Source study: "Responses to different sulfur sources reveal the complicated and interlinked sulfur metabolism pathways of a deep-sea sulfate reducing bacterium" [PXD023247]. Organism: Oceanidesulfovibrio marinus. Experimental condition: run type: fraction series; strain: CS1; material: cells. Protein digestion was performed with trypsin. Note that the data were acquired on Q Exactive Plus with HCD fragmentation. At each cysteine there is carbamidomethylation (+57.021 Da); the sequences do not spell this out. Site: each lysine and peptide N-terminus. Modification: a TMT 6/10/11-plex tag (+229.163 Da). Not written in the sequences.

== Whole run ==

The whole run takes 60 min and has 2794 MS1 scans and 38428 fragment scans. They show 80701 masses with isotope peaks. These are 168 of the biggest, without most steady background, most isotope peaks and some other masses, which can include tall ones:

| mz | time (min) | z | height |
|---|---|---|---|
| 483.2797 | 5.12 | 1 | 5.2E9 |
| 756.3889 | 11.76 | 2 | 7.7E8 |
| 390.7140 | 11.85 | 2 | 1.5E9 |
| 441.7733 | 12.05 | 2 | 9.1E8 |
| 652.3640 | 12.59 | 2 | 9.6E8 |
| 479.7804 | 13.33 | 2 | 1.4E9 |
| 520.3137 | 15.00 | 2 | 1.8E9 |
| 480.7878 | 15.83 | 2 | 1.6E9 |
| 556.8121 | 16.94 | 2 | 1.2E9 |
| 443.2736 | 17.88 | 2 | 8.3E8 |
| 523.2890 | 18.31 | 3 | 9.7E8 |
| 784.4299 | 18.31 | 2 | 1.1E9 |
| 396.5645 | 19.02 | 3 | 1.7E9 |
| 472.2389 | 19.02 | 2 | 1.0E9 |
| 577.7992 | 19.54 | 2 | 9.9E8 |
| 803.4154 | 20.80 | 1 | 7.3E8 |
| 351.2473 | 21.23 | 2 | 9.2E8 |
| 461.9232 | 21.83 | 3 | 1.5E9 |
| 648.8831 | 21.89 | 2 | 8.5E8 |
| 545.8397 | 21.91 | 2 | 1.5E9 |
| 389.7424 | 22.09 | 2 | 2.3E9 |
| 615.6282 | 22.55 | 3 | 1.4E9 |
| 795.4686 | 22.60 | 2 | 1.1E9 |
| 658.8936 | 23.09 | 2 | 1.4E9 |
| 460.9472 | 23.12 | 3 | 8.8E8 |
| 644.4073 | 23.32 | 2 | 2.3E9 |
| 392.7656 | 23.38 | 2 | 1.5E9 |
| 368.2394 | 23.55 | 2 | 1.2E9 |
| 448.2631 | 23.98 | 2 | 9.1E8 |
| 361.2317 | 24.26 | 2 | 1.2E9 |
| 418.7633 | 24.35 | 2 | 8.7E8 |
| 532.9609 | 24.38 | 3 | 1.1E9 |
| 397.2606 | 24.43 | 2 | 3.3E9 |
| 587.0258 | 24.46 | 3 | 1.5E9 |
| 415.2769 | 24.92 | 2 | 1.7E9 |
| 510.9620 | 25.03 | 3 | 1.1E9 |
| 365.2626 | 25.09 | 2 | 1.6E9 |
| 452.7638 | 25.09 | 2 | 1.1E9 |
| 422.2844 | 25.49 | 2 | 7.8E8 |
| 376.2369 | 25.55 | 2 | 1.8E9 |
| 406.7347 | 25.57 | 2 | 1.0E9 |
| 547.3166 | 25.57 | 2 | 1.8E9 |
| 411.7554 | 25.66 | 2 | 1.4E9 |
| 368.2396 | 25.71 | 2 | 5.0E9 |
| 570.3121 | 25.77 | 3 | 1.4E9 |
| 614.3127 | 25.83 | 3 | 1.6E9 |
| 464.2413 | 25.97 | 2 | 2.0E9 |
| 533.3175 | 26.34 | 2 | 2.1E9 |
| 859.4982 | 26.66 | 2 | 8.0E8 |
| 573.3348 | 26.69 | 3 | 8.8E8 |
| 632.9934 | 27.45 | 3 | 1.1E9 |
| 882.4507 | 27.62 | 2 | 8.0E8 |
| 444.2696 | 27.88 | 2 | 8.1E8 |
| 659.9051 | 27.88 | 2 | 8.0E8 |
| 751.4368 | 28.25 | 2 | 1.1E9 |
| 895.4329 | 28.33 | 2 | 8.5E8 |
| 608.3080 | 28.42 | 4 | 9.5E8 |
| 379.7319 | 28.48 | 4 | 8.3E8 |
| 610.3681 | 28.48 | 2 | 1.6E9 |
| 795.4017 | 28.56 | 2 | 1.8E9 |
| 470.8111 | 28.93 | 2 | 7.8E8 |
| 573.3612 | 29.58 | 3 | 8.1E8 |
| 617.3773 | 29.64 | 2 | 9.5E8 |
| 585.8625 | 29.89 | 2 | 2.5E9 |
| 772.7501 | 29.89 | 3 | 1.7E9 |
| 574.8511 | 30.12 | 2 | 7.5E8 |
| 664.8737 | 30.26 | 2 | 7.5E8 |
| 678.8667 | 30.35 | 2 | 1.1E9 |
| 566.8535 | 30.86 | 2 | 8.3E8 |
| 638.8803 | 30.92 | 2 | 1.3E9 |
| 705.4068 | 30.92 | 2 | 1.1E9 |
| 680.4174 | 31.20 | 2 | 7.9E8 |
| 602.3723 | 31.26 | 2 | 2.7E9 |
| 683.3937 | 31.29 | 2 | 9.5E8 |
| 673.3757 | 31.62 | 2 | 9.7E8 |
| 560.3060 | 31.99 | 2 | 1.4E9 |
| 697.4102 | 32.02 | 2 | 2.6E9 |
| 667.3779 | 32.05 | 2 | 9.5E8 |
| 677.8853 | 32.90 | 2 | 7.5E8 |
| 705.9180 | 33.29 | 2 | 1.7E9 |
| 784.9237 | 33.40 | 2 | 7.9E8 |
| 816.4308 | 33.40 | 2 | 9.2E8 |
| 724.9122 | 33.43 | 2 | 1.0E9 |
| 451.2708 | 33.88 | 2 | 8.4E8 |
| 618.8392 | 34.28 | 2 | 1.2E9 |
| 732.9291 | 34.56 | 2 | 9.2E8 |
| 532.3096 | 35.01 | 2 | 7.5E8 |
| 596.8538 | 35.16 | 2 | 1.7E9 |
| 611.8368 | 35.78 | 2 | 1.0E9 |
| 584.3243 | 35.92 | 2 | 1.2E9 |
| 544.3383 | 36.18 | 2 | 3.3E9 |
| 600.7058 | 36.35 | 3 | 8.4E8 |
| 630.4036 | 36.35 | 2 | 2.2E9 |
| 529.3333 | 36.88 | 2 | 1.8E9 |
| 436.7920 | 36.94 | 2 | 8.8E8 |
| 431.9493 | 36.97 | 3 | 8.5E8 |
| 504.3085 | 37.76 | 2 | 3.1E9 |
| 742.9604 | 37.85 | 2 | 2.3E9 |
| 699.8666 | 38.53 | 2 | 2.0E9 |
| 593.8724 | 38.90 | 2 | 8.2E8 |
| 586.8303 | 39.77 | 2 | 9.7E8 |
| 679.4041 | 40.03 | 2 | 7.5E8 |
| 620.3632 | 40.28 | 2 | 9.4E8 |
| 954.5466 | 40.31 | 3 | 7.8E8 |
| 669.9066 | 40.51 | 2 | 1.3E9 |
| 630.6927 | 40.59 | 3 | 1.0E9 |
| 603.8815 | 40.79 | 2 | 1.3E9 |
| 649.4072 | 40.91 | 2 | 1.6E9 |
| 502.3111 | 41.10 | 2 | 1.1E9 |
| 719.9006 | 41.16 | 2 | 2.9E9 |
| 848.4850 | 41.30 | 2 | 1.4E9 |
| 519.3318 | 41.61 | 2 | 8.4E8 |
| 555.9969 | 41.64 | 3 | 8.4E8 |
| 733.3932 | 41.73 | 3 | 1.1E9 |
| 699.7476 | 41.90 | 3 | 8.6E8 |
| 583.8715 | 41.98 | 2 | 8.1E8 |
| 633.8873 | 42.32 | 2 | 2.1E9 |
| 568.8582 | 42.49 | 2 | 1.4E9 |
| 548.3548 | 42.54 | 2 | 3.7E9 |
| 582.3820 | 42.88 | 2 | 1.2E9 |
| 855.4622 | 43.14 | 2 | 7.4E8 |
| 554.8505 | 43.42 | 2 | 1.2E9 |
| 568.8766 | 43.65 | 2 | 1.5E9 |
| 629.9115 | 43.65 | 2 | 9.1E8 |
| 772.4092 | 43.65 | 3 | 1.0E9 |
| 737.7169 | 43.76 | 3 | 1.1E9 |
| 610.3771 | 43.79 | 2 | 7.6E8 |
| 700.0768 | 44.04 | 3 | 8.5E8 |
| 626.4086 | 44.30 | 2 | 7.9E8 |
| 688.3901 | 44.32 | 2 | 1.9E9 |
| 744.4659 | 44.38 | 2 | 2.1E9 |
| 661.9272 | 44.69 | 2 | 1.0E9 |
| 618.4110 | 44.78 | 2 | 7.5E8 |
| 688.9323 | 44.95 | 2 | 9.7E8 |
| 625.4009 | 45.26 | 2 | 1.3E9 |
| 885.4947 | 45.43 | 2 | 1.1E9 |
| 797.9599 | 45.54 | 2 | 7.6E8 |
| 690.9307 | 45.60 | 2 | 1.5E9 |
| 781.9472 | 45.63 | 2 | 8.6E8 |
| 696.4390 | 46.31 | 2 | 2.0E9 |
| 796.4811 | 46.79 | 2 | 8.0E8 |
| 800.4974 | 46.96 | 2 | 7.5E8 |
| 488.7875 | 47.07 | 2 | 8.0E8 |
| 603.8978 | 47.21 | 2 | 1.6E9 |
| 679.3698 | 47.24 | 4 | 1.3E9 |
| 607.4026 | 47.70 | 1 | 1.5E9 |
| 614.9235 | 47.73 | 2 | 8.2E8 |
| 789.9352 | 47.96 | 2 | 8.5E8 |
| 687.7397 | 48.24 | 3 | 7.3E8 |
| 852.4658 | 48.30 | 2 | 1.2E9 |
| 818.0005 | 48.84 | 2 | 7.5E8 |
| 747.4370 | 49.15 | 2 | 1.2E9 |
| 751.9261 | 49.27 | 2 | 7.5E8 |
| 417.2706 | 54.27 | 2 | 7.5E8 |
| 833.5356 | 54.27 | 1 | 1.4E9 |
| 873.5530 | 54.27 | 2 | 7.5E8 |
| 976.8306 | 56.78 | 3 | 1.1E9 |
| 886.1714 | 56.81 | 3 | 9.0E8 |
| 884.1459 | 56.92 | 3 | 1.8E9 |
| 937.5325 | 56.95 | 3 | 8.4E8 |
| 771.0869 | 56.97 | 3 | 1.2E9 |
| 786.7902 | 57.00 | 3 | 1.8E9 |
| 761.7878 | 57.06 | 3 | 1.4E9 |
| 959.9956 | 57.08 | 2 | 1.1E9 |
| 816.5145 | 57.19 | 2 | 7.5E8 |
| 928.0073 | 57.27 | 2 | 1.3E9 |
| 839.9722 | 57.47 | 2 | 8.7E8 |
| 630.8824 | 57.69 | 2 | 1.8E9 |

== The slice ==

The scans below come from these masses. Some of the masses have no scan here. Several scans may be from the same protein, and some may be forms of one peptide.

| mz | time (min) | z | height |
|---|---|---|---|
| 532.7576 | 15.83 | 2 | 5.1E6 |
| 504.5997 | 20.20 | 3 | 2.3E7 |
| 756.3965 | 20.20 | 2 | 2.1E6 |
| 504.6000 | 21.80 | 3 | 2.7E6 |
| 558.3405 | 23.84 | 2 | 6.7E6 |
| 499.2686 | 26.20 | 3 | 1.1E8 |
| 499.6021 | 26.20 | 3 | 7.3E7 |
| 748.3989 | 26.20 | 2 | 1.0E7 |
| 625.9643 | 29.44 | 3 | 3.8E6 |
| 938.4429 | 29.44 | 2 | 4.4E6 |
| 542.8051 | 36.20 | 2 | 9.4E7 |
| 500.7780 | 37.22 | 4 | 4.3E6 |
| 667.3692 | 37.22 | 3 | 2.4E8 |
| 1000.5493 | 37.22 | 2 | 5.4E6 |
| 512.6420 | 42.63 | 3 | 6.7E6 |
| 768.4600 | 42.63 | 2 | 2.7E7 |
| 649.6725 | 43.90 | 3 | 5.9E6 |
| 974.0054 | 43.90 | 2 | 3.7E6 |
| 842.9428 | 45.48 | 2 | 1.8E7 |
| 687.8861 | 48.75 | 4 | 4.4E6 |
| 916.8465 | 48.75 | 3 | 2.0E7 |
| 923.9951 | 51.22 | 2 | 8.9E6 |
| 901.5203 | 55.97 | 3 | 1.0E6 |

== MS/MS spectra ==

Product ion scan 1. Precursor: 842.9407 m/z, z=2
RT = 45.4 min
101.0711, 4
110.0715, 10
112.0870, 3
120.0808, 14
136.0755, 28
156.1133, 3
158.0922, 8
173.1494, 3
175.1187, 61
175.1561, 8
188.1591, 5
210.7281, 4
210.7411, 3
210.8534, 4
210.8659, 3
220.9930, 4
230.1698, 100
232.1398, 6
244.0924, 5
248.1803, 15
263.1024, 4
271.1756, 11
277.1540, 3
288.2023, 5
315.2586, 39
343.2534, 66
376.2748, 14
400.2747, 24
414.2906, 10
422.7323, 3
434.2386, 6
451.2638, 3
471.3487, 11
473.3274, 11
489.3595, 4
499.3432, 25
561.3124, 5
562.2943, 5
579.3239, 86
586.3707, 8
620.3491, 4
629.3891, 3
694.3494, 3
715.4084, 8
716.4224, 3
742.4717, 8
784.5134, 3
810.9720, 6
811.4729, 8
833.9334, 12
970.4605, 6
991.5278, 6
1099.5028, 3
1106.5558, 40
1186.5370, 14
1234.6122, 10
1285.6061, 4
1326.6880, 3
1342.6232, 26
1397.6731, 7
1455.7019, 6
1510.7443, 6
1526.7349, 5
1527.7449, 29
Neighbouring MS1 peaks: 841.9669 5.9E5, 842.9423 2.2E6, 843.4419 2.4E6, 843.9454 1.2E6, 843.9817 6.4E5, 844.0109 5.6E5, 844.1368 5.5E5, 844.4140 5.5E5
Fragment annotation: 175.12 y1 +R; 288.20 y2 +L; 451.26 y3 +Y; 579.32 y4 +Q; 694.35 y5 +D; 970.46 y7 +EF; 1099.50 y8 +E; 1186.54 y9 +S; 1285.61 y10 +V; 1342.62 y11 +G; 343.25 b1 +I; 400.27 b2 +G; 499.34 b3 +V; 586.37 b4 +S; 991.53 b7 +EEF; 1106.56 b8 +D; 1234.61 b9 +Q; 1397.67 b10 +Y; 158.09 y1-NH3; 271.18 y2-NH3; 434.24 y3-NH3; 561.31 y4-H2O; 562.29 y4-NH3; 315.26 a1; 471.35 a3; 833.93 precursor-H2O++; 244.09 DQ internal; 263.10 FD internal; 277.15 YL internal; 101.07 imm. Q; 112.09 imm. R-NH3; 120.08 imm. F; 136.08 imm. Y; 230.17 whole tag
Hits:
#1 IGVSEEFDQYLR | 99%

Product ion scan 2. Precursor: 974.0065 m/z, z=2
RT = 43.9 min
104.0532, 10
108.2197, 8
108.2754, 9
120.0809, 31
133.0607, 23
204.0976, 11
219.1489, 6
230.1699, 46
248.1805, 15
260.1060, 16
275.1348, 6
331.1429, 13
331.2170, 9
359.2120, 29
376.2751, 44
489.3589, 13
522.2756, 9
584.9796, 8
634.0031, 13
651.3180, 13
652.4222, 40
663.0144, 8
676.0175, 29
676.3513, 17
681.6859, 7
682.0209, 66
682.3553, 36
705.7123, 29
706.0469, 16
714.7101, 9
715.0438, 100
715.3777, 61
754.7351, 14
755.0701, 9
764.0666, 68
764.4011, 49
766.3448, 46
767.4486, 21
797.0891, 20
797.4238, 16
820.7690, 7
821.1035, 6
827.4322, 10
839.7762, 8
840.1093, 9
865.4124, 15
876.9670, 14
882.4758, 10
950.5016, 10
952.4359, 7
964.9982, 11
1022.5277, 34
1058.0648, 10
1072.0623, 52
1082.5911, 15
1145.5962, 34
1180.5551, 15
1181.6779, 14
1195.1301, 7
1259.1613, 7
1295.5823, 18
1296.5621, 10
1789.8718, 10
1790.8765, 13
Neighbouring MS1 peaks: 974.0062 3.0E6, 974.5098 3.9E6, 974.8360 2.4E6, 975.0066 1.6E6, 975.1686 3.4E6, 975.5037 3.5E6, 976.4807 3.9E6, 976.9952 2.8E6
Fragment annotation: 376.28 y1 +K; 489.36 y2 +L; 652.42 y3 +Y; 767.45 y4 +D; 882.48 y5 +D; 1082.59 y7 +SI; 359.21 b1 +E; 522.28 b2 +Y; 651.32 b3 +E; 766.34 b4 +D; 865.41 b5 +V; 952.44 b6 +S; 1180.56 b8 +ID; 1295.58 b9 +D; 331.22 a1; 965.00 precursor-H2O++; 230.17 whole tag
Hits:
#1 EYEDVSIDDYLK | 99%

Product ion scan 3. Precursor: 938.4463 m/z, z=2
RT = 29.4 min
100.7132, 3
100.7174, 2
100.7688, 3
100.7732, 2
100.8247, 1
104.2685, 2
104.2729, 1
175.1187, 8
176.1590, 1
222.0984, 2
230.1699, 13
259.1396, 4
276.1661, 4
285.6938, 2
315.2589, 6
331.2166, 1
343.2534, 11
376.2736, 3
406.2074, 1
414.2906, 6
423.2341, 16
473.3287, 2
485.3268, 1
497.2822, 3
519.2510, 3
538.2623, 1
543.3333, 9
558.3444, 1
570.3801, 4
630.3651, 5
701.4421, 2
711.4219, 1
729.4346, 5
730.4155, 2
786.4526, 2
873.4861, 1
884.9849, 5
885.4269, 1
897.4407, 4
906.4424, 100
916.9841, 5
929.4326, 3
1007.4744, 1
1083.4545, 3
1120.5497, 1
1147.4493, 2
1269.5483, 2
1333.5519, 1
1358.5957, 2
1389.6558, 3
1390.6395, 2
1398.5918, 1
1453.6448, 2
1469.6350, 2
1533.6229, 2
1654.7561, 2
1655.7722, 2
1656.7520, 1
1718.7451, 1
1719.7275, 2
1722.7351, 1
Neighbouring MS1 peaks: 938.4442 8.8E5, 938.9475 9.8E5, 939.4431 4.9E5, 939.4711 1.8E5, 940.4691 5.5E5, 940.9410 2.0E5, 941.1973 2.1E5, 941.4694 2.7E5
Fragment annotation: 175.12 y1 +R; 276.17 y2 +T; 423.23 y3 +F; 538.26 y4 +D; 1147.45 y10; 1333.55 y12 +SV; 1533.62 y14 +AE; 343.25 b1 +L; 414.29 b2 +A; 543.33 b3 +E; 630.37 b4 +S; 729.43 b5 +V; 786.45 b6 +G; 873.49 b7 +S; 1120.55 b9 +CS; 1453.64 b12 +AM(ox)D; 259.14 y2-NH3; 406.21 y3-NH3; 1083.45 y10-CH4SO; 1269.55 y12-CH4SO; 1398.59 y13-CH4SO; 1469.64 y14-CH4SO; 711.42 b5-H2O; 1389.66 b12-CH4SO; 315.26 a1; 701.44 a5; 906.44 precursor-CH4SO++; 929.43 precursor-H2O++; 230.17 whole tag
Hits:
#1 LAESVGSCSAM(ox)DFTR | 99%

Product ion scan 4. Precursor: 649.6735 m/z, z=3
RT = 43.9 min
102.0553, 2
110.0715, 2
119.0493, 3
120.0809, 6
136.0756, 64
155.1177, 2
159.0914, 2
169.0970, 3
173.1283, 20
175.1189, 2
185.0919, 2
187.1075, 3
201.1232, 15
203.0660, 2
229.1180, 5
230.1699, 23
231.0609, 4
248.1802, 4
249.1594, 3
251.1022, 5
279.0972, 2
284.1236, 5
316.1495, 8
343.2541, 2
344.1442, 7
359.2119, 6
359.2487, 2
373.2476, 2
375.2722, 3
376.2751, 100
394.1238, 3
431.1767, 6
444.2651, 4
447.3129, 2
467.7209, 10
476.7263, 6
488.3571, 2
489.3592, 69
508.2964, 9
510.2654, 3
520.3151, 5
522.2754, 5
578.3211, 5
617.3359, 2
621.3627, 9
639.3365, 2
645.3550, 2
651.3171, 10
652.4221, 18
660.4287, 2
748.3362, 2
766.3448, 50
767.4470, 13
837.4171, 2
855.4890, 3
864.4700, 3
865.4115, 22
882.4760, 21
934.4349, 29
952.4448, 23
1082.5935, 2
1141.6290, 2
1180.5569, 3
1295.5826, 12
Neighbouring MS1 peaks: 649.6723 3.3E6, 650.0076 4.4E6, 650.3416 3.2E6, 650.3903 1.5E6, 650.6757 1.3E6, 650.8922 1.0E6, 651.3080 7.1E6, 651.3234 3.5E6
The same neutral mass as scan 2, at another charge and at about the same time. Shared peaks include scan 2's b8, b9, y1, y2, y3, y4, y5 and y7.
Fragment annotation: 376.28 y1 +K; 489.36 y2 +L; 652.42 y3 +Y; 767.45 y4 +D; 882.48 y5 +D; 1082.59 y7 +SI; 359.21 b1 +E; 522.28 b2 +Y; 651.32 b3 +E; 766.34 b4 +D; 865.41 b5 +V; 952.44 b6 +S; 1180.56 b8 +ID; 1295.58 b9 +D; 359.25 y1-NH3; 864.47 y5-H2O; 748.34 b4-H2O; 934.43 b6-H2O; 837.42 a5; 169.10 VS-H2O internal; 173.13 SI-CO internal; 187.11 VS internal; 201.12 SI internal; 203.07 DD-CO internal; 229.12 ID internal; 231.06 DD internal; 251.10 DY-CO internal; 279.10 DY internal; 316.15 SID internal; 344.14 EDV internal; 394.12 DDY internal; 431.18 EDVS internal; 102.06 imm. E; 136.08 imm. Y; 230.17 whole tag
Hits:
#1 EYEDVSIDDYLK | 99%

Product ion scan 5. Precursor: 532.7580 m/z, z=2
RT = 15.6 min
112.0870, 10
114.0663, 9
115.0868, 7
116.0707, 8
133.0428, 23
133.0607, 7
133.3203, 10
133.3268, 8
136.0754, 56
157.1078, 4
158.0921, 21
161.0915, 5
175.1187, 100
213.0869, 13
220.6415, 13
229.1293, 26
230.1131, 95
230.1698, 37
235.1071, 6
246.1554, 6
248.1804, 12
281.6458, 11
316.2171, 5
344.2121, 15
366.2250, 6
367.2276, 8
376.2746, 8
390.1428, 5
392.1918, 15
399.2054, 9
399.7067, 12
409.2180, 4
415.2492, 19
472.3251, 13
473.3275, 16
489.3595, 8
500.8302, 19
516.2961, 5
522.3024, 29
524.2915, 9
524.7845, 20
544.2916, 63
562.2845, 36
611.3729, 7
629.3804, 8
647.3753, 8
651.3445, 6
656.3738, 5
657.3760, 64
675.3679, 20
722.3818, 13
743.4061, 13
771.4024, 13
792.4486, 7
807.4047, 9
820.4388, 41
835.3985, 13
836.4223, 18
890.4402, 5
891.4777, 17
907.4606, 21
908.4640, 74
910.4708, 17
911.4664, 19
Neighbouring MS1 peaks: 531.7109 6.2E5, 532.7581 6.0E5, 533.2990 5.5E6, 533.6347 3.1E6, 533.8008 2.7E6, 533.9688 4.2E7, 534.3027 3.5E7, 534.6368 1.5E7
Fragment annotation: 133.06 y1 +N; 230.11 y2 +P; 390.14 y3 +C; 415.25 b3 +GAG; 562.28 b4 +M(ox); 675.37 b5 +I; 835.40 b6 +C; 213.09 y2-NH3; 611.37 b5-CH4SO; 771.40 b6-CH4SO; 647.38 a5; 807.40 a6; 133.04 imm. C(cam); 230.17 whole tag
Hits:
#1 GAGM(ox)ICPN | 98%

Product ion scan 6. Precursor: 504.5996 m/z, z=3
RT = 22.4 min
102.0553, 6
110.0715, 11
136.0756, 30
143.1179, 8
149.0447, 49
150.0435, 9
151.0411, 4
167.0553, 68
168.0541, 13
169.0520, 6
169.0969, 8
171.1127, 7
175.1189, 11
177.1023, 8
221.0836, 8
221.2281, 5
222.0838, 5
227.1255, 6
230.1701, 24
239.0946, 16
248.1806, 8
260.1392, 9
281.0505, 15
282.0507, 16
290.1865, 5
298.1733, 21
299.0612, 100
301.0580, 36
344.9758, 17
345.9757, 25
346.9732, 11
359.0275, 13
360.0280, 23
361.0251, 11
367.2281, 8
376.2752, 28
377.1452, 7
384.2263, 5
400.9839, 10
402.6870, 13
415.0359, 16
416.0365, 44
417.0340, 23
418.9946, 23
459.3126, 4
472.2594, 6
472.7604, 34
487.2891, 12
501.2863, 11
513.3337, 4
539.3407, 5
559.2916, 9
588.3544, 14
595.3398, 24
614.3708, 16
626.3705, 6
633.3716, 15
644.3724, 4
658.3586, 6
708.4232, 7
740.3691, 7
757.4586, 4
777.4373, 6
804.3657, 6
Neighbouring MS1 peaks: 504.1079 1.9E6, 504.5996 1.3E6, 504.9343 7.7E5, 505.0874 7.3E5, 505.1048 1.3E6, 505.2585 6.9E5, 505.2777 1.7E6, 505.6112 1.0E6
Fragment annotation: 175.12 y1 +R; 804.37 y6; 402.69 y6++; 367.23 b1 +H; 595.34 b3 +ID; 298.17 b3++; 708.42 b4 +L; 740.37 y6-CH4SO; 102.06 imm. E; 110.07 imm. H; 230.17 whole tag
Hits:
#1 HIDLPQEM(ox)QR | 90%

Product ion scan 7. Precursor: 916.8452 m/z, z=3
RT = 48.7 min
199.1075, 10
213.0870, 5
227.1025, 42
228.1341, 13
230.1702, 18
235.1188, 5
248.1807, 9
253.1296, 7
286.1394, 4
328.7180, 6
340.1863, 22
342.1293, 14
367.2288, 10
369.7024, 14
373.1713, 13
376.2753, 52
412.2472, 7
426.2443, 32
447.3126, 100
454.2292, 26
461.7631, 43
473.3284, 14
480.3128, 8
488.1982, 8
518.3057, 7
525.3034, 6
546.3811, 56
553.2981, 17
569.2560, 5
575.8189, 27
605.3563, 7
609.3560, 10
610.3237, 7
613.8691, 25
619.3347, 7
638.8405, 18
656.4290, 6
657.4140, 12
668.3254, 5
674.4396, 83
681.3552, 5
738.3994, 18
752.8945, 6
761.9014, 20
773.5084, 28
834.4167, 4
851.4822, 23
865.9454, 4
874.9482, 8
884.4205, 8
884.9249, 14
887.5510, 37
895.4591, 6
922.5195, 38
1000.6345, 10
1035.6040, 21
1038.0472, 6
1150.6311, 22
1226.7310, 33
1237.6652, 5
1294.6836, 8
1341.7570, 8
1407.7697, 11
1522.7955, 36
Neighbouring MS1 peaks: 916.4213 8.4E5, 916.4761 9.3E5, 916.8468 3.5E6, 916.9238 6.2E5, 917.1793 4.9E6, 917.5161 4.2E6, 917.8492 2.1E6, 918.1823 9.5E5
Fragment annotation: 376.28 y1 +K; 447.31 y2 +A; 546.38 y3 +V; 674.44 y4 +Q; 773.51 y5 +V; 887.55 y6 +N; 1000.63 y7 +L; 1226.73 y9 +PE; 613.87 y9++; 1341.76 y10 +D; 367.23 b1 +H; 480.31 b2 +L; 609.36 b3 +E; 738.40 b4 +E; 369.70 b4++; 851.48 b5 +L; 426.24 b5++; 922.52 b6 +A; 461.76 b6++; 1035.60 b7 +L; 518.31 b7++; 1150.63 b8 +D; 575.82 b8++; 1237.67 b9 +S; 619.33 b9++; 1294.68 b10 +G; 1407.77 b11 +L; 1522.80 b12 +D; 761.90 b12++; 874.95 b14++ +PE; 1038.05 b17++ +LNV; 656.43 y4-H2O; 657.41 y4-NH3; 605.36 y9-NH3++; 610.32 b9-H2O++; 638.84 b10-H2O++; 752.89 b12-H2O++; 865.95 b14-H2O++; 199.11 PE-CO internal; 213.09 DP internal; 227.10 PE internal; 228.13 LN internal; 286.14 GLD internal; 340.19 PEL internal; 342.13 DPE internal; 373.17 LDSG internal; 454.23 PELN internal; 553.30 PELNV internal; 681.36 PELNVQ internal; 230.17 whole tag
Hits:
#1 HLEELALDSGLDPELNVQVAK | 99%

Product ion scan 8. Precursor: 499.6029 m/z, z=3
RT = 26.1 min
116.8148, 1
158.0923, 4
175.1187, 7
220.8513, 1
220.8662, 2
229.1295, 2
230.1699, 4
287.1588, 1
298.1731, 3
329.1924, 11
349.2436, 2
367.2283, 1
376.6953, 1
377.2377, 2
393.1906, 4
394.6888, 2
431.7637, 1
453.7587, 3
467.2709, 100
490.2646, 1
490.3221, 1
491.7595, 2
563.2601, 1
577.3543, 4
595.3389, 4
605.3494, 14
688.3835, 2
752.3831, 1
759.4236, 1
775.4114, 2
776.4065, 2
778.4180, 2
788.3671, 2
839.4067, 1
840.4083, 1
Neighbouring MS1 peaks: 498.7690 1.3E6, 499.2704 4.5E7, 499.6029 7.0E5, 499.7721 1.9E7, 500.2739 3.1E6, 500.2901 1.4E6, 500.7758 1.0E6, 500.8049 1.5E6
Fragment annotation: 175.12 y1 +R; 563.26 y4 +EMQ; 788.37 y6 +PQ; 394.69 y6++; 367.23 b1 +H; 595.34 b3 +ID; 298.17 b3++; 467.27 b6++ +LPQ; 158.09 y1-NH3; 230.17 whole tag
Hits:
#1 HIDLPQEMQR with an M+1 precursor | 95%

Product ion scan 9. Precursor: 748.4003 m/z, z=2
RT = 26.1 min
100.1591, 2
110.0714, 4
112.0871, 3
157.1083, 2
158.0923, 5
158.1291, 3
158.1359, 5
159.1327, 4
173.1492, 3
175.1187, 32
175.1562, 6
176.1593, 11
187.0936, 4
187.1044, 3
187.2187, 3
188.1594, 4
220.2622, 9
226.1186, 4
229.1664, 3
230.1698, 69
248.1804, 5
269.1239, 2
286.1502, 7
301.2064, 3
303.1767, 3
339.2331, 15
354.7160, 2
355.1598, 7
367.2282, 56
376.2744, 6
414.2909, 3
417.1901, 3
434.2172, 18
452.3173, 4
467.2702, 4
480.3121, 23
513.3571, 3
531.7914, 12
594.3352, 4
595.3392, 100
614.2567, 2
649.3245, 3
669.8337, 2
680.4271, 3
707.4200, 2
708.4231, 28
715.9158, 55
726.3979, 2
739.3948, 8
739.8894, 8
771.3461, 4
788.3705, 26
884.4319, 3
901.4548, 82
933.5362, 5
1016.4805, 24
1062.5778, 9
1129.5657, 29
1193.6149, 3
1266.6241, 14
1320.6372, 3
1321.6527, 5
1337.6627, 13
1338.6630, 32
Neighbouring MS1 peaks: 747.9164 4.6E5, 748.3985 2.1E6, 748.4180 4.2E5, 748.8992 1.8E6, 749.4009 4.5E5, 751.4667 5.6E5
Relative to scan 6, the neutral mass is about 15.99 Da lighter. The peaks in common include scan 6's b1, b3, b4 and y1. Shifted by that mass: scan 6's y6 to 788.37.
Fragment annotation: 175.12 y1 +R; 303.18 y2 +Q; 434.22 y3 +M; 788.37 y6 +PQE; 901.45 y7 +L; 1016.48 y8 +D; 1129.57 y9 +I; 367.23 b1 +H; 480.31 b2 +I; 595.34 b3 +D; 708.42 b4 +L; 933.54 b6 +PQ; 467.27 b6++; 1062.58 b7 +E; 531.79 b7++; 1193.61 b8 +M; 157.11 y1-H2O; 158.09 y1-NH3; 286.15 y2-NH3; 417.19 y3-NH3; 771.35 y6-NH3; 884.43 y7-NH3; 339.23 a1; 452.32 a2; 680.43 a4; 739.39 precursor-H2O++; 739.89 precursor-NH3++; 226.12 PQ internal; 355.16 PQE internal; 614.26 PQEMQ internal; 110.07 imm. H; 112.09 imm. R-NH3; 230.17 whole tag
Hits:
#1 HIDLPQEMQR | 99%

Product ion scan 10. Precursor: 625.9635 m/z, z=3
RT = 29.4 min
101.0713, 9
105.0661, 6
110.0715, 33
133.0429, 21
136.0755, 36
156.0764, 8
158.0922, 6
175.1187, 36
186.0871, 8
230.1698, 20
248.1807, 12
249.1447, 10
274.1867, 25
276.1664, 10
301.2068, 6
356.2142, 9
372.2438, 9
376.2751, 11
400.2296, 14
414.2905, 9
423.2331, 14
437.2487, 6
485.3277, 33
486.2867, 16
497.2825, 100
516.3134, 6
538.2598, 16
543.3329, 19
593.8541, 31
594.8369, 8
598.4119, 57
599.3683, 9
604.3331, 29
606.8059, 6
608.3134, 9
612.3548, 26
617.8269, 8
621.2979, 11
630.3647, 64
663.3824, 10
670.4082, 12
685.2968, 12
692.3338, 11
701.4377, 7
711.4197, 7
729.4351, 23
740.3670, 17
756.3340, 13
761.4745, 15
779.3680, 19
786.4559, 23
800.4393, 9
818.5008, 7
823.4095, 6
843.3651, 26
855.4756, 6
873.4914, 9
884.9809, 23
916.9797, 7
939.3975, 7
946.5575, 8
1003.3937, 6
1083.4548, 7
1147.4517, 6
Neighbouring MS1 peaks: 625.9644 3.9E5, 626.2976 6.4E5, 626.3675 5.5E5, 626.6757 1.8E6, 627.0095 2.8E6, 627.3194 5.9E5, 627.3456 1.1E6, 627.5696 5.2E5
Same neutral mass as scan 3, in a different charge state and at about the same time. The peaks in common include scan 3's b5, b6, b7, y1, y2, y3, y4 and y10.
Fragment annotation: 175.12 y1 +R; 276.17 y2 +T; 423.23 y3 +F; 538.26 y4 +D; 685.30 y5 +M(ox); 756.33 y6 +A; 843.37 y7 +S; 1003.39 y8 +C; 1147.45 y10 +GS; 414.29 b2 +LA; 543.33 b3 +E; 630.36 b4 +S; 729.44 b5 +V; 786.46 b6 +G; 873.49 b7 +S; 158.09 y1-NH3; 621.30 y5-CH4SO; 692.33 y6-CH4SO; 779.37 y7-CH4SO; 939.40 y8-CH4SO; 1083.45 y10-CH4SO; 612.35 b4-H2O; 711.42 b5-H2O; 855.48 b7-H2O; 701.44 a5; 133.04 imm. C(cam); 230.17 whole tag
Hits:
#1 LAESVGSCSAM(ox)DFTR | 99%
Probable second peptide in the scan: AGGAIAM(ox)QEHFIEVR, 3+, precursor 625.33. Ions: 274.19 y2; 486.29 b4; 516.31 y4; 599.37 b5; 663.38 y5; 670.41 b6; 800.44 y6

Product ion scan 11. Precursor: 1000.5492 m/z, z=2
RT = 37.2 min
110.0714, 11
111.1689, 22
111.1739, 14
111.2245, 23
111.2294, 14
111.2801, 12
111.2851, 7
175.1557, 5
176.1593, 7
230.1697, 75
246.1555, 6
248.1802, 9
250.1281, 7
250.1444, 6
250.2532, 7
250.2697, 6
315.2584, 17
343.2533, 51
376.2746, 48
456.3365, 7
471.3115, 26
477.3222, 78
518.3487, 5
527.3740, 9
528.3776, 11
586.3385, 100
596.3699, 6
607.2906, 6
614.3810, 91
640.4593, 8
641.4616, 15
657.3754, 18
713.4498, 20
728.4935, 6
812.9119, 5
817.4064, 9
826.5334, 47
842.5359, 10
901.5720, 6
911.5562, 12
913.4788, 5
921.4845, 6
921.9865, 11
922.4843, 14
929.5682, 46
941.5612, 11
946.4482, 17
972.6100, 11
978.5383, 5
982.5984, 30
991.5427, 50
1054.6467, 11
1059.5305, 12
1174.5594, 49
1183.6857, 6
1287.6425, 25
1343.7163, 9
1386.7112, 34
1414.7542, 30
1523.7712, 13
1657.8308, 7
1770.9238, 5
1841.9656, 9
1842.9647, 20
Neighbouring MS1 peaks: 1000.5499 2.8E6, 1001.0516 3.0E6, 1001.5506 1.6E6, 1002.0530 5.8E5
Fragment annotation: 376.27 y1 +K; 477.32 y2 +T; 614.38 y3 +H; 713.45 y4 +V; 826.53 y5 +L; 941.56 y6 +D; 1054.65 y7 +L; 1183.69 y8 +E; 1343.72 y9 +C; 1414.75 y10 +A; 1657.83 y12 +QD; 343.25 b1 +L; 471.31 b2 +Q; 586.34 b3 +D; 657.38 b4 +A; 817.41 b5 +C; 946.45 b6 +E; 1059.53 b7 +L; 1174.56 b8 +D; 1287.64 b9 +L; 1386.71 b10 +V; 1523.77 b11 +H; 812.91 b12++ +T; 596.37 y3-H2O; 315.26 a1; 991.54 precursor-H2O++; 110.07 imm. H; 230.17 whole tag
Hits:
#1 LQDACELDLVHTK | 99%

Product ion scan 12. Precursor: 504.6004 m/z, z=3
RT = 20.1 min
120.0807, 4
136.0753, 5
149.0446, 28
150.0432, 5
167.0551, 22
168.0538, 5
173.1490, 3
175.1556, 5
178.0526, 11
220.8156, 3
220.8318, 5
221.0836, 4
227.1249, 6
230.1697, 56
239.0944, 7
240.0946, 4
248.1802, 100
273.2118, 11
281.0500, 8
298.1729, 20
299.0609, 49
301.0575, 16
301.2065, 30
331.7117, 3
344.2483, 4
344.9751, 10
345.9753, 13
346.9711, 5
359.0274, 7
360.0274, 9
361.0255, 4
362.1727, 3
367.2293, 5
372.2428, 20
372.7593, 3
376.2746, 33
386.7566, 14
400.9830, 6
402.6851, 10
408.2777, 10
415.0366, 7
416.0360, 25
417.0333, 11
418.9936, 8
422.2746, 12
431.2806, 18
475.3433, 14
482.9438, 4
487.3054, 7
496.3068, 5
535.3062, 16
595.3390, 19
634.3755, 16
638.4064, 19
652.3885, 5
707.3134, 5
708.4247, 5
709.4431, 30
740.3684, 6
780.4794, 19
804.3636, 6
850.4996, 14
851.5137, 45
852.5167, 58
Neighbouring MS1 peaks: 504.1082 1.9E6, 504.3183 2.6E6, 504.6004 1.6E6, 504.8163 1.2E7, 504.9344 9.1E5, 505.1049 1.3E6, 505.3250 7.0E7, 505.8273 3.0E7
Same precursor as scan 6, but 2 min earlier. Recurring here: that scan's b1, b3, b3++, b4, y6 and y6++.
Fragment annotation: 707.31 y5; 804.36 y6 +P; 402.69 y6++; 367.23 b1 +H; 595.34 b3 +ID; 298.17 b3++; 708.42 b4 +L; 740.37 y6-CH4SO; 230.17 whole tag
Hits:
#1 HIDLPQEM(ox)QR | 90%

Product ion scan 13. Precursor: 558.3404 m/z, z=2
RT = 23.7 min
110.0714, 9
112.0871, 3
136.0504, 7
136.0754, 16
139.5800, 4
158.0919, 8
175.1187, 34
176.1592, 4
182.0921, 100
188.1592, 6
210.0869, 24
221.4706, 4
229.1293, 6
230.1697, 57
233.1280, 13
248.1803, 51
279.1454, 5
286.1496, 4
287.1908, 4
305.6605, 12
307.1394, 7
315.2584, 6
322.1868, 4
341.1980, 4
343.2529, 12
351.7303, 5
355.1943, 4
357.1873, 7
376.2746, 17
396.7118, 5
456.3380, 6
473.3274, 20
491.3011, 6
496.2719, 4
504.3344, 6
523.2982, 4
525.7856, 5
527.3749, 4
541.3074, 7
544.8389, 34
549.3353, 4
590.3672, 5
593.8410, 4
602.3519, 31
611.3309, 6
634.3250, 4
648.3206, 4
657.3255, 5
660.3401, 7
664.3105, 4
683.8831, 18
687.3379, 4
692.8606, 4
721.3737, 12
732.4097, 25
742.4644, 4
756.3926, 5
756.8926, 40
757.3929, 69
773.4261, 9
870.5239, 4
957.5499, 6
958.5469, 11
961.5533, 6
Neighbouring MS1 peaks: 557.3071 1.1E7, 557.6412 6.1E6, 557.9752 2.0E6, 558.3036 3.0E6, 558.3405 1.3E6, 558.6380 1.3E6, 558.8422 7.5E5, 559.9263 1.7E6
Fragment annotation: 175.12 y1 +R; 660.34 y8; 773.43 y9 +L; 343.25 b1 +L; 456.34 b2 +L; 527.37 b3 +A; 742.46 b6 +SGA; 870.52 b8 +AG; 158.09 y1-NH3; 229.13 y2-NH3; 286.15 y3-NH3; 357.19 y4-NH3; 756.39 y9-NH3; 315.26 a1; 549.34 precursor-H2O++; 112.09 imm. R-NH3; 230.17 whole tag
Hits:
#1 LLASGAAGAR | 85%

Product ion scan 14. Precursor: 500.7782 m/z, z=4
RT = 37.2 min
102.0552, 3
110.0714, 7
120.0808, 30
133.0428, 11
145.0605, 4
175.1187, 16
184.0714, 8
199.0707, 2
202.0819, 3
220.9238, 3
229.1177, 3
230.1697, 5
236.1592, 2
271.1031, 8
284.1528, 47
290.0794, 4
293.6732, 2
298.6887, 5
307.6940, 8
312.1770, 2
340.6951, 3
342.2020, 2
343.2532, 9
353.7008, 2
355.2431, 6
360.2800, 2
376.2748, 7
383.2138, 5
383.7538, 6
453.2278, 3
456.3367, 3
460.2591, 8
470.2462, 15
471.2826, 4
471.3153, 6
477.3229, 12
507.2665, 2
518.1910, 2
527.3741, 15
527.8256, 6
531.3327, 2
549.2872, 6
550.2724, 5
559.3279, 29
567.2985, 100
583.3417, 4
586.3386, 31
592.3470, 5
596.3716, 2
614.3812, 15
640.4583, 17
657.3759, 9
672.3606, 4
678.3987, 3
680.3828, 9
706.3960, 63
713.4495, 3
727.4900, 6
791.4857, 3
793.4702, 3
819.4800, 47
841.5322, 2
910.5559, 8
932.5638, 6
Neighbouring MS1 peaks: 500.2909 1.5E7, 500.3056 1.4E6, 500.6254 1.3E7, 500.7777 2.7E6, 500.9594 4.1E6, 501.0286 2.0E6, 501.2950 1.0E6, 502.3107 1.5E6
Same neutral mass as scan 11, in a different charge state and at about the same time. Shared peaks include scan 11's b1, b2, b3, b4, y1, y2, y3 and y4.
Fragment annotation: 376.27 y1 +K; 477.32 y2 +T; 614.38 y3 +H; 307.69 y3++; 713.45 y4 +V; 471.28 y6++ +DL; 527.83 y7++ +L; 592.35 y8++ +E; 672.36 y9++ +C; 343.25 b1 +L; 471.32 b2 +Q; 586.34 b3 +D; 657.38 b4 +A; 596.37 y3-H2O; 298.69 y3-H2O++; 583.34 y8-H2O++; 342.20 LDL internal; 518.19 CELD internal; 102.06 imm. E; 110.07 imm. H; 133.04 imm. C(cam); 230.17 whole tag
Hits:
#1 LQDACELDLVHTK | 99%
Probable second peptide in the scan: TEVFLLPSAHR, 3+, precursor 500.29. Ions: 175.12 y1; 312.18 y2; 383.21 y3; 460.26 b2; 470.25 y4; 559.33 b3; 567.30 y5; 680.38 y6; 706.40 b4; 793.47 y7; 819.48 b5; 932.56 b6

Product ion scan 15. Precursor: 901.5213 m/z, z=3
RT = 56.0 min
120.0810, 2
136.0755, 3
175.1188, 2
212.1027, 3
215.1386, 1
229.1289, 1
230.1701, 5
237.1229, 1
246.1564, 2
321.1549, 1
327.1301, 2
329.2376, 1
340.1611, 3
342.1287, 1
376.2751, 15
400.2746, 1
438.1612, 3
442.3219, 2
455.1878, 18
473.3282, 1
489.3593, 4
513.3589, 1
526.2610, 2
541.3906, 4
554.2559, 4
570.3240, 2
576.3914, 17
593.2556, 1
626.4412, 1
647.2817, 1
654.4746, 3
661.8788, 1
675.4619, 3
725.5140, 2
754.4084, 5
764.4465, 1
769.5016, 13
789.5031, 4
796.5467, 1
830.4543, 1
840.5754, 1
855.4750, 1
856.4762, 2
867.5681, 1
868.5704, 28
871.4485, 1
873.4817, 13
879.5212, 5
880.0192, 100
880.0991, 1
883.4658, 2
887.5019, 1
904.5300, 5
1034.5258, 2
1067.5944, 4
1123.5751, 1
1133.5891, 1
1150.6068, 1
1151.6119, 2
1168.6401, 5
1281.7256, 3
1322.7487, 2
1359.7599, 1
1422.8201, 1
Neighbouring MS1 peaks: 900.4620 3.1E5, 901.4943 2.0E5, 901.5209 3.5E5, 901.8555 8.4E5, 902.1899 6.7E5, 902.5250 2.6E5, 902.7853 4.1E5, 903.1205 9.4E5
Fragment annotation: 376.28 y1 +K; 489.36 y2 +I; 576.39 y3 +S; 675.46 y4 +V; 789.50 y5 +N; 904.53 y6 +D; 1067.59 y7 +Y; 1168.64 y8 +T; 1281.73 y9 +I; 754.41 y18+++; 329.24 b1 +V; 442.32 b2 +L; 541.39 b3 +V; 654.47 b4 +L; 769.50 b5 +D; 868.57 b6 +V; 1322.75 b10; 887.50 y6-NH3; 1151.61 y8-NH3; 840.58 a6; 340.16 PNQ internal; 455.19 PNQD internal; 554.26 PNQDV internal; 136.08 imm. Y; 230.17 whole tag
Hits:
#1 VLVLDVPNQDVITYDNVSIK | 99%

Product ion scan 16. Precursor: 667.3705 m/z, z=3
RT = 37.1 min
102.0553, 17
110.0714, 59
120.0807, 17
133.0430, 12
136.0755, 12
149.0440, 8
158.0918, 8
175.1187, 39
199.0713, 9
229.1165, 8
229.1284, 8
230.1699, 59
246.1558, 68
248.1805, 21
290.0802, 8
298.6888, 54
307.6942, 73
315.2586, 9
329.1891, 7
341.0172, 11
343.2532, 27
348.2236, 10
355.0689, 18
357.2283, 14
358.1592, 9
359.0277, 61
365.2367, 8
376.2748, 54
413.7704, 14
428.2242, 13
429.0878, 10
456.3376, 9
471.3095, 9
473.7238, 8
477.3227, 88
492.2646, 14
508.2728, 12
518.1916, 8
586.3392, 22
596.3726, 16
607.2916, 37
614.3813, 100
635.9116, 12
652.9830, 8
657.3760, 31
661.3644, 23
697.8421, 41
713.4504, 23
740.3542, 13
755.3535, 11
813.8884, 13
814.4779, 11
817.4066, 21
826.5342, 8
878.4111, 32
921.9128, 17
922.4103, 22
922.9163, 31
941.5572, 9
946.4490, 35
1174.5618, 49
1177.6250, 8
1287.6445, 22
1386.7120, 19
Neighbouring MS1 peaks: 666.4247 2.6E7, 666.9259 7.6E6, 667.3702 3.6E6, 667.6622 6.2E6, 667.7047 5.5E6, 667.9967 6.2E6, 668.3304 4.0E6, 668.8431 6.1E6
Same neutral mass as scan 11, at another charge and at about the same time. Recurring here: scan 11's b9, b10, y1, y2, y3, y4, y5 and y6.
Fragment annotation: 376.27 y1 +K; 477.32 y2 +T; 614.38 y3 +H; 307.69 y3++; 713.45 y4 +V; 357.23 y4++; 826.53 y5 +L; 413.77 y5++; 941.56 y6 +D; 343.25 b1 +L; 471.31 b2 +Q; 586.34 b3 +D; 657.38 b4 +A; 817.41 b5 +C; 946.45 b6 +E; 1174.56 b8 +LD; 1287.64 b9 +L; 1386.71 b10 +V; 596.37 y3-H2O; 298.69 y3-H2O++; 348.22 y4-H2O++; 315.26 a1; 661.36 precursor-H2O+++; 229.12 LD internal; 290.08 CE internal; 358.16 ELD internal; 518.19 CELD internal; 102.06 imm. E; 110.07 imm. H; 133.04 imm. C(cam); 230.17 whole tag
Hits:
#1 LQDACELDLVHTK | 99%

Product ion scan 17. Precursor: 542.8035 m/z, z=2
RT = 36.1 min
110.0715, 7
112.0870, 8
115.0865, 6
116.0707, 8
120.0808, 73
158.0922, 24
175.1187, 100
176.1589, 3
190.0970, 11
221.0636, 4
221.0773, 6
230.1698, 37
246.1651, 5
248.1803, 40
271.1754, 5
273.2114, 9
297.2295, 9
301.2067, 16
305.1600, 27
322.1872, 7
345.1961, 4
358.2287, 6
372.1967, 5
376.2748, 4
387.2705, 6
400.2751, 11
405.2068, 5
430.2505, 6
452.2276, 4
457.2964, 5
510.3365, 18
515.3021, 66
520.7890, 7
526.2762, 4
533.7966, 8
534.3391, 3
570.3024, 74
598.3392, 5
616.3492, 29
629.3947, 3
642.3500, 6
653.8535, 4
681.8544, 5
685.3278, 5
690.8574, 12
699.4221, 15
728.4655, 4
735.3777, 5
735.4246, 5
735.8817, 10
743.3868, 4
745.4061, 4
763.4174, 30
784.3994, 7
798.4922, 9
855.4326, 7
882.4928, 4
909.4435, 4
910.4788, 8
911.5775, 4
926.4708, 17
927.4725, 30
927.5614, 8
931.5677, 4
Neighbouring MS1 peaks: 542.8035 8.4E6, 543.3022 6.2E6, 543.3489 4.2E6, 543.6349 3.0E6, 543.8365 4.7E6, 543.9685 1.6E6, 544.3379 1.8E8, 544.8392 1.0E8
Fragment annotation: 175.12 y1 +R; 322.19 y2 +F; 570.30 y4 +TF; 685.33 y5 +D; 784.40 y6 +V; 301.21 b1 +A; 400.28 b2 +V; 515.30 b3 +D; 616.35 b4 +T; 763.42 b5 +F; 910.48 b6 +F; 158.09 y1-NH3; 305.16 y2-NH3; 452.23 y3-NH3; 598.34 b4-H2O; 745.41 b5-H2O; 273.21 a1; 735.42 a5; 882.49 a6; 533.80 precursor-H2O++; 112.09 imm. R-NH3; 120.08 imm. F; 230.17 whole tag
Hits:
#1 AVDTFFR | 99%

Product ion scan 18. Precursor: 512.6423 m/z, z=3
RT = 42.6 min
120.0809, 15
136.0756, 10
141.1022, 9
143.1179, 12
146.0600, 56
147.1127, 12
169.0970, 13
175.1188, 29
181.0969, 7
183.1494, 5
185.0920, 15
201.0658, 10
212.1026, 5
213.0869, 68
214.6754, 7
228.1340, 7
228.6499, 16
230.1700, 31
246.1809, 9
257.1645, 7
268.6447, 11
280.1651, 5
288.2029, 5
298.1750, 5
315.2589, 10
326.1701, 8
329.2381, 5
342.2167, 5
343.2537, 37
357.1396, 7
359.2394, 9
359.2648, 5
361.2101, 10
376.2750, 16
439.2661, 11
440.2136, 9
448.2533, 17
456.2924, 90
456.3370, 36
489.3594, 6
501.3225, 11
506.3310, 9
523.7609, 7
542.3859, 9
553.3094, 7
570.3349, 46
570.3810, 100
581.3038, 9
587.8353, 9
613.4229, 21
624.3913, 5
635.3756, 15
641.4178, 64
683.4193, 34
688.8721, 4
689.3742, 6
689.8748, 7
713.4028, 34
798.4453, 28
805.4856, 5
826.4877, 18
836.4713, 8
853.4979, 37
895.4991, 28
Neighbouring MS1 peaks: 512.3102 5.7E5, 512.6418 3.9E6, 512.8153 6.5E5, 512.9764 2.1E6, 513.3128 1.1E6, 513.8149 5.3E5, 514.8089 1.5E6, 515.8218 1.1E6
Fragment annotation: 175.12 y1 +R; 288.20 y2 +I; 359.24 y3 +A; 456.29 y4 +P; 228.65 y4++; 570.33 y5 +N; 683.42 y6 +I; 342.22 y6++; 798.45 y7 +D; 895.50 y8 +P; 448.25 y8++; 343.25 b1 +L; 456.34 b2 +I; 570.38 b3 +N; 641.42 b4 +A; 853.50 b6 +PD; 439.27 y4-NH3; 553.31 y5-NH3; 624.39 b4-NH3; 836.47 b6-NH3; 315.26 a1; 542.39 a3; 613.42 a4; 141.10 AP-CO internal; 169.10 AP internal; 185.09 PD-CO internal; 212.10 NP internal; 213.09 PD internal; 228.13 IN internal; 326.17 PDI internal; 440.21 PDIN internal; 230.17 whole tag
Hits:
#1 LINAPDINPAIR | 99%

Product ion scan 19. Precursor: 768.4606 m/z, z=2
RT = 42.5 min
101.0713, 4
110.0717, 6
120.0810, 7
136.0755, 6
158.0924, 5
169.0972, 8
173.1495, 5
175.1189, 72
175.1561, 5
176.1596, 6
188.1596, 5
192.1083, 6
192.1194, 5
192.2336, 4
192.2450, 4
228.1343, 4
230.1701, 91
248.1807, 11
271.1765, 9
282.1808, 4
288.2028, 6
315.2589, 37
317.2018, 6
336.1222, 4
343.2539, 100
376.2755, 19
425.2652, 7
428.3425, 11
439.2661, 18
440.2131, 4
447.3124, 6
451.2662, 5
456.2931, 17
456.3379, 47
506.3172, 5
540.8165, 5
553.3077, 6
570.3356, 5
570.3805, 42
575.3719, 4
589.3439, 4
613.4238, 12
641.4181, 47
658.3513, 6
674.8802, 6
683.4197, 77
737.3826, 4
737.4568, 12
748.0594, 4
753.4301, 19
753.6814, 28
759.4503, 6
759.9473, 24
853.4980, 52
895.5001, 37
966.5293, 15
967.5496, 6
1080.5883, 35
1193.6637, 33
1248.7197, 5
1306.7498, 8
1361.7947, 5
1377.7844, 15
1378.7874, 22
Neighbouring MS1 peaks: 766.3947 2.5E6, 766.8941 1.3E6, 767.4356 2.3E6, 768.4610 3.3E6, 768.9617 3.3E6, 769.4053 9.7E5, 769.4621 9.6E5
Same neutral mass as scan 18, at another charge and at about the same time. Shared peaks include that scan's b4, b6, y1, y2, y4, y5, y6 and y8.
Fragment annotation: 175.12 y1 +R; 288.20 y2 +I; 456.29 y4 +PA; 570.34 y5 +N; 683.42 y6 +I; 895.50 y8 +PD; 966.53 y9 +A; 1080.59 y10 +N; 1193.66 y11 +I; 343.25 b1 +L; 456.34 b2 +I; 570.38 b3 +N; 641.42 b4 +A; 853.50 b6 +PD; 1248.72 b10; 1361.79 b11 +I; 158.09 y1-NH3; 271.18 y2-NH3; 439.27 y4-NH3; 553.31 y5-NH3; 315.26 a1; 428.34 a2; 613.42 a4; 759.45 precursor-H2O++; 759.95 precursor-NH3++; 169.10 AP internal; 228.13 IN internal; 282.18 PAI internal; 440.21 PDIN internal; 230.17 whole tag
Hits:
#1 LINAPDINPAIR | 99%

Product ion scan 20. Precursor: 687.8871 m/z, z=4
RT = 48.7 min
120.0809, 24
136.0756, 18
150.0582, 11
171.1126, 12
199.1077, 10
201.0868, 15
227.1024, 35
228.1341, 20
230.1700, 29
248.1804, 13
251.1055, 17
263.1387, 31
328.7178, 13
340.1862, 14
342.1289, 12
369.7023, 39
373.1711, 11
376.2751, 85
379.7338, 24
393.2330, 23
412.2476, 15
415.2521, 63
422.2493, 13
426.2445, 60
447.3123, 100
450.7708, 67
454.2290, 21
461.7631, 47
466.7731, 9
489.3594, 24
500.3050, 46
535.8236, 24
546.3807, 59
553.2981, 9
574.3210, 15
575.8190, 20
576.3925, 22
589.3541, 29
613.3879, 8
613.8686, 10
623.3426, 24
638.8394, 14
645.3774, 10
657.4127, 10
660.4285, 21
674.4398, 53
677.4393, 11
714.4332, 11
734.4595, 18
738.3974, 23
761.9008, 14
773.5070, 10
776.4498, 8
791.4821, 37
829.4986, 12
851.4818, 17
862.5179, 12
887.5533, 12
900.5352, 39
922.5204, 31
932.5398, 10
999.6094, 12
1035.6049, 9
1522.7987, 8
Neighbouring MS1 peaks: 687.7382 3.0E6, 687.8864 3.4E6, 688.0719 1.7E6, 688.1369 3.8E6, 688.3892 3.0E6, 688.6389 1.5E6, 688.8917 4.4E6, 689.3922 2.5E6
Same neutral mass as scan 7, in a different charge state and at about the same time. The peaks in common include scan 7's b12++, y1, y2, y3, y4, y5, y6 and y9++.
Fragment annotation: 376.28 y1 +K; 447.31 y2 +A; 546.38 y3 +V; 674.44 y4 +Q; 773.51 y5 +V; 887.55 y6 +N; 613.87 y9++ +PEL; 738.40 b4; 369.70 b4++; 851.48 b5 +L; 426.24 b5++; 922.52 b6 +A; 461.76 b6++; 1035.60 b7 +L; 575.82 b8++ +D; 1522.80 b12; 761.90 b12++; 657.41 y4-NH3; 638.84 b10-H2O++; 171.11 GL internal; 199.11 PE-CO internal; 227.10 PE internal; 228.13 LN internal; 340.19 PEL internal; 342.13 DPE internal; 373.17 LDSG internal; 454.23 PELN internal; 553.30 PELNV internal; 230.17 whole tag
Hits:
#1 HLEELALDSGLDPELNVQVAK | 99%
Probable second peptide in the scan: SLTNLAAVAEAGGTSLK, 3+, precursor 687.74. Ions: 489.36 y2; 576.39 y3; 645.38 b4; 677.44 y4; 734.46 y5; 791.48 y6; 829.50 b6; 862.52 y7; 900.54 b7; 999.61 b8

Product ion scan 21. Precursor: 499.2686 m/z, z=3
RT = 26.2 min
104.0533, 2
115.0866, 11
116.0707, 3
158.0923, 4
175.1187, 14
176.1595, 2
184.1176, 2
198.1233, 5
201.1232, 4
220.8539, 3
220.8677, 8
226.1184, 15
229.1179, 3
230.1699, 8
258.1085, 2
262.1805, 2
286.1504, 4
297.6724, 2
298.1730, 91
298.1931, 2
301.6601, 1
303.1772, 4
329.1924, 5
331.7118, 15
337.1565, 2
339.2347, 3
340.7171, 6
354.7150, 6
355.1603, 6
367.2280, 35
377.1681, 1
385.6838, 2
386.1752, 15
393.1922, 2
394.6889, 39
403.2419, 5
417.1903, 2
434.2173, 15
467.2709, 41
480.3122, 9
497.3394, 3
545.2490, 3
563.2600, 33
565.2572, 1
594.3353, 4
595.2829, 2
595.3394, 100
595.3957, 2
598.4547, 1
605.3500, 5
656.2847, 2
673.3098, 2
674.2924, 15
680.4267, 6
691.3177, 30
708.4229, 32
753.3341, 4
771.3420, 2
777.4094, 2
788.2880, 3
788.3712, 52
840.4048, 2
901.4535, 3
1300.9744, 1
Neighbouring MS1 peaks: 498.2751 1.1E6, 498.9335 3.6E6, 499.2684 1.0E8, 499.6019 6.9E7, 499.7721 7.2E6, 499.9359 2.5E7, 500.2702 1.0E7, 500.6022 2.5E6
Same neutral mass as scan 9, at another charge and at about the same time. Recurring here: scan 9's b3, b4, b6++, y1, y2, y3, y6 and y7.
Fragment annotation: 175.12 y1 +R; 303.18 y2 +Q; 434.22 y3 +M; 563.26 y4 +E; 691.32 y5 +Q; 788.37 y6 +P; 394.69 y6++; 901.45 y7 +L; 367.23 b1 +H; 184.12 b1++; 480.31 b2 +I; 595.34 b3 +D; 298.17 b3++; 708.42 b4 +L; 354.72 b4++; 403.24 b5++ +P; 467.27 b6++ +Q; 158.09 y1-NH3; 286.15 y2-NH3; 417.19 y3-NH3; 545.25 y4-H2O; 673.31 y5-H2O; 674.29 y5-NH3; 337.16 y5-H2O++; 771.34 y6-NH3; 385.68 y6-H2O++; 386.18 y6-NH3++; 339.23 a1; 680.43 a4; 198.12 PQ-CO internal; 201.12 ID-CO internal; 226.12 PQ internal; 229.12 ID internal; 258.11 QE internal; 355.16 PQE internal; 104.05 imm. M; 230.17 whole tag
Hits:
#1 HIDLPQEMQR | 99%

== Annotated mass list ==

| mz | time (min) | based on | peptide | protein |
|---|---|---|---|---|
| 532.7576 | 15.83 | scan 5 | GAGM(ox)ICPN | argJ |
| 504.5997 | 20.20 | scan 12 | HIDLPQEM(ox)QR | Slipin family protein (A0A6P1ZNI5) |
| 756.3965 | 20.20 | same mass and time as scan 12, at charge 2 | HIDLPQEM(ox)QR | Slipin family protein (A0A6P1ZNI5) |
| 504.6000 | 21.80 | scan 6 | HIDLPQEM(ox)QR | Slipin family protein (A0A6P1ZNI5) |
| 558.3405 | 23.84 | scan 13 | LLASGAAGAR | argJ |
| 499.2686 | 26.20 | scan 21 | HIDLPQEMQR | Slipin family protein (A0A6P1ZNI5) |
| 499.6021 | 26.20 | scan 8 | HIDLPQEMQR with an M+1 precursor | Slipin family protein (A0A6P1ZNI5) |
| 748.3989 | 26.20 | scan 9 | HIDLPQEMQR | Slipin family protein (A0A6P1ZNI5) |
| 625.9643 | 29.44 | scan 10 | LAESVGSCSAM(ox)DFTR | argJ |
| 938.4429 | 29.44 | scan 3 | LAESVGSCSAM(ox)DFTR | argJ |
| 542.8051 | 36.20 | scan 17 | AVDTFFR | Uncharacterized protein (A0A6P1ZNH0) |
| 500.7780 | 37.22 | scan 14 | LQDACELDLVHTK | Uncharacterized protein (A0A6P1ZNH0) |
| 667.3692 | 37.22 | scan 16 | LQDACELDLVHTK | Uncharacterized protein (A0A6P1ZNH0) |
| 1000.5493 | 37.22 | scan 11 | LQDACELDLVHTK | Uncharacterized protein (A0A6P1ZNH0) |
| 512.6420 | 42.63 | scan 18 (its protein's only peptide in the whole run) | LINAPDINPAIR | N-acetyltransferase domain-containing protein (A0ABX6NA78) (rests on one peptide) |
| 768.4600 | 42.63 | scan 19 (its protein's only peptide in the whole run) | LINAPDINPAIR | N-acetyltransferase domain-containing protein (A0ABX6NA78) (rests on one peptide) |
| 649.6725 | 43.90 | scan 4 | EYEDVSIDDYLK | Uncharacterized protein (A0A6P1ZNH0) |
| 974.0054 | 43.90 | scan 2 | EYEDVSIDDYLK | Uncharacterized protein (A0A6P1ZNH0) |
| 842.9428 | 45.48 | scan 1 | IGVSEEFDQYLR | Uncharacterized protein (A0A6P1ZHX8) |
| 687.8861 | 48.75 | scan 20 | HLEELALDSGLDPELNVQVAK | Uncharacterized protein (A0A6P1ZHX8) |
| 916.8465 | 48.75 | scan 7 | HLEELALDSGLDPELNVQVAK | Uncharacterized protein (A0A6P1ZHX8) |
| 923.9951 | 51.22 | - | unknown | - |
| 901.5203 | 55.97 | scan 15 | VLVLDVPNQDVITYDNVSIK | Slipin family protein (A0A6P1ZNI5) |

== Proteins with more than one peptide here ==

- Scans 1, 7 and 20: 2 peptides of Uncharacterized protein (DQK91_09280, A0A6P1ZHX8). These scans cover residues 30-50 and 57-68 of its 77 residues.
- Scans 2, 4, 11, 14, 16 and 17: 3 peptides of Uncharacterized protein (DQK91_02305, A0A6P1ZNH0). These scans cover residues 34-40, 80-92 and 127-138 of its 140 residues.
- Scans 3, 5, 10 and 13: 3 peptides of Arginine biosynthesis bifunctional protein ArgJ (argJ, A0ABX6NF04). These scans cover residues 127-141, 177-184 and 232-241 of its 398 residues.
- Scans 6, 8, 9, 12, 15 and 21: 2 peptides of Slipin family protein (DQK91_04150, A0A6P1ZNI5). These scans cover residues 63-82 and 161-170 of its 247 residues.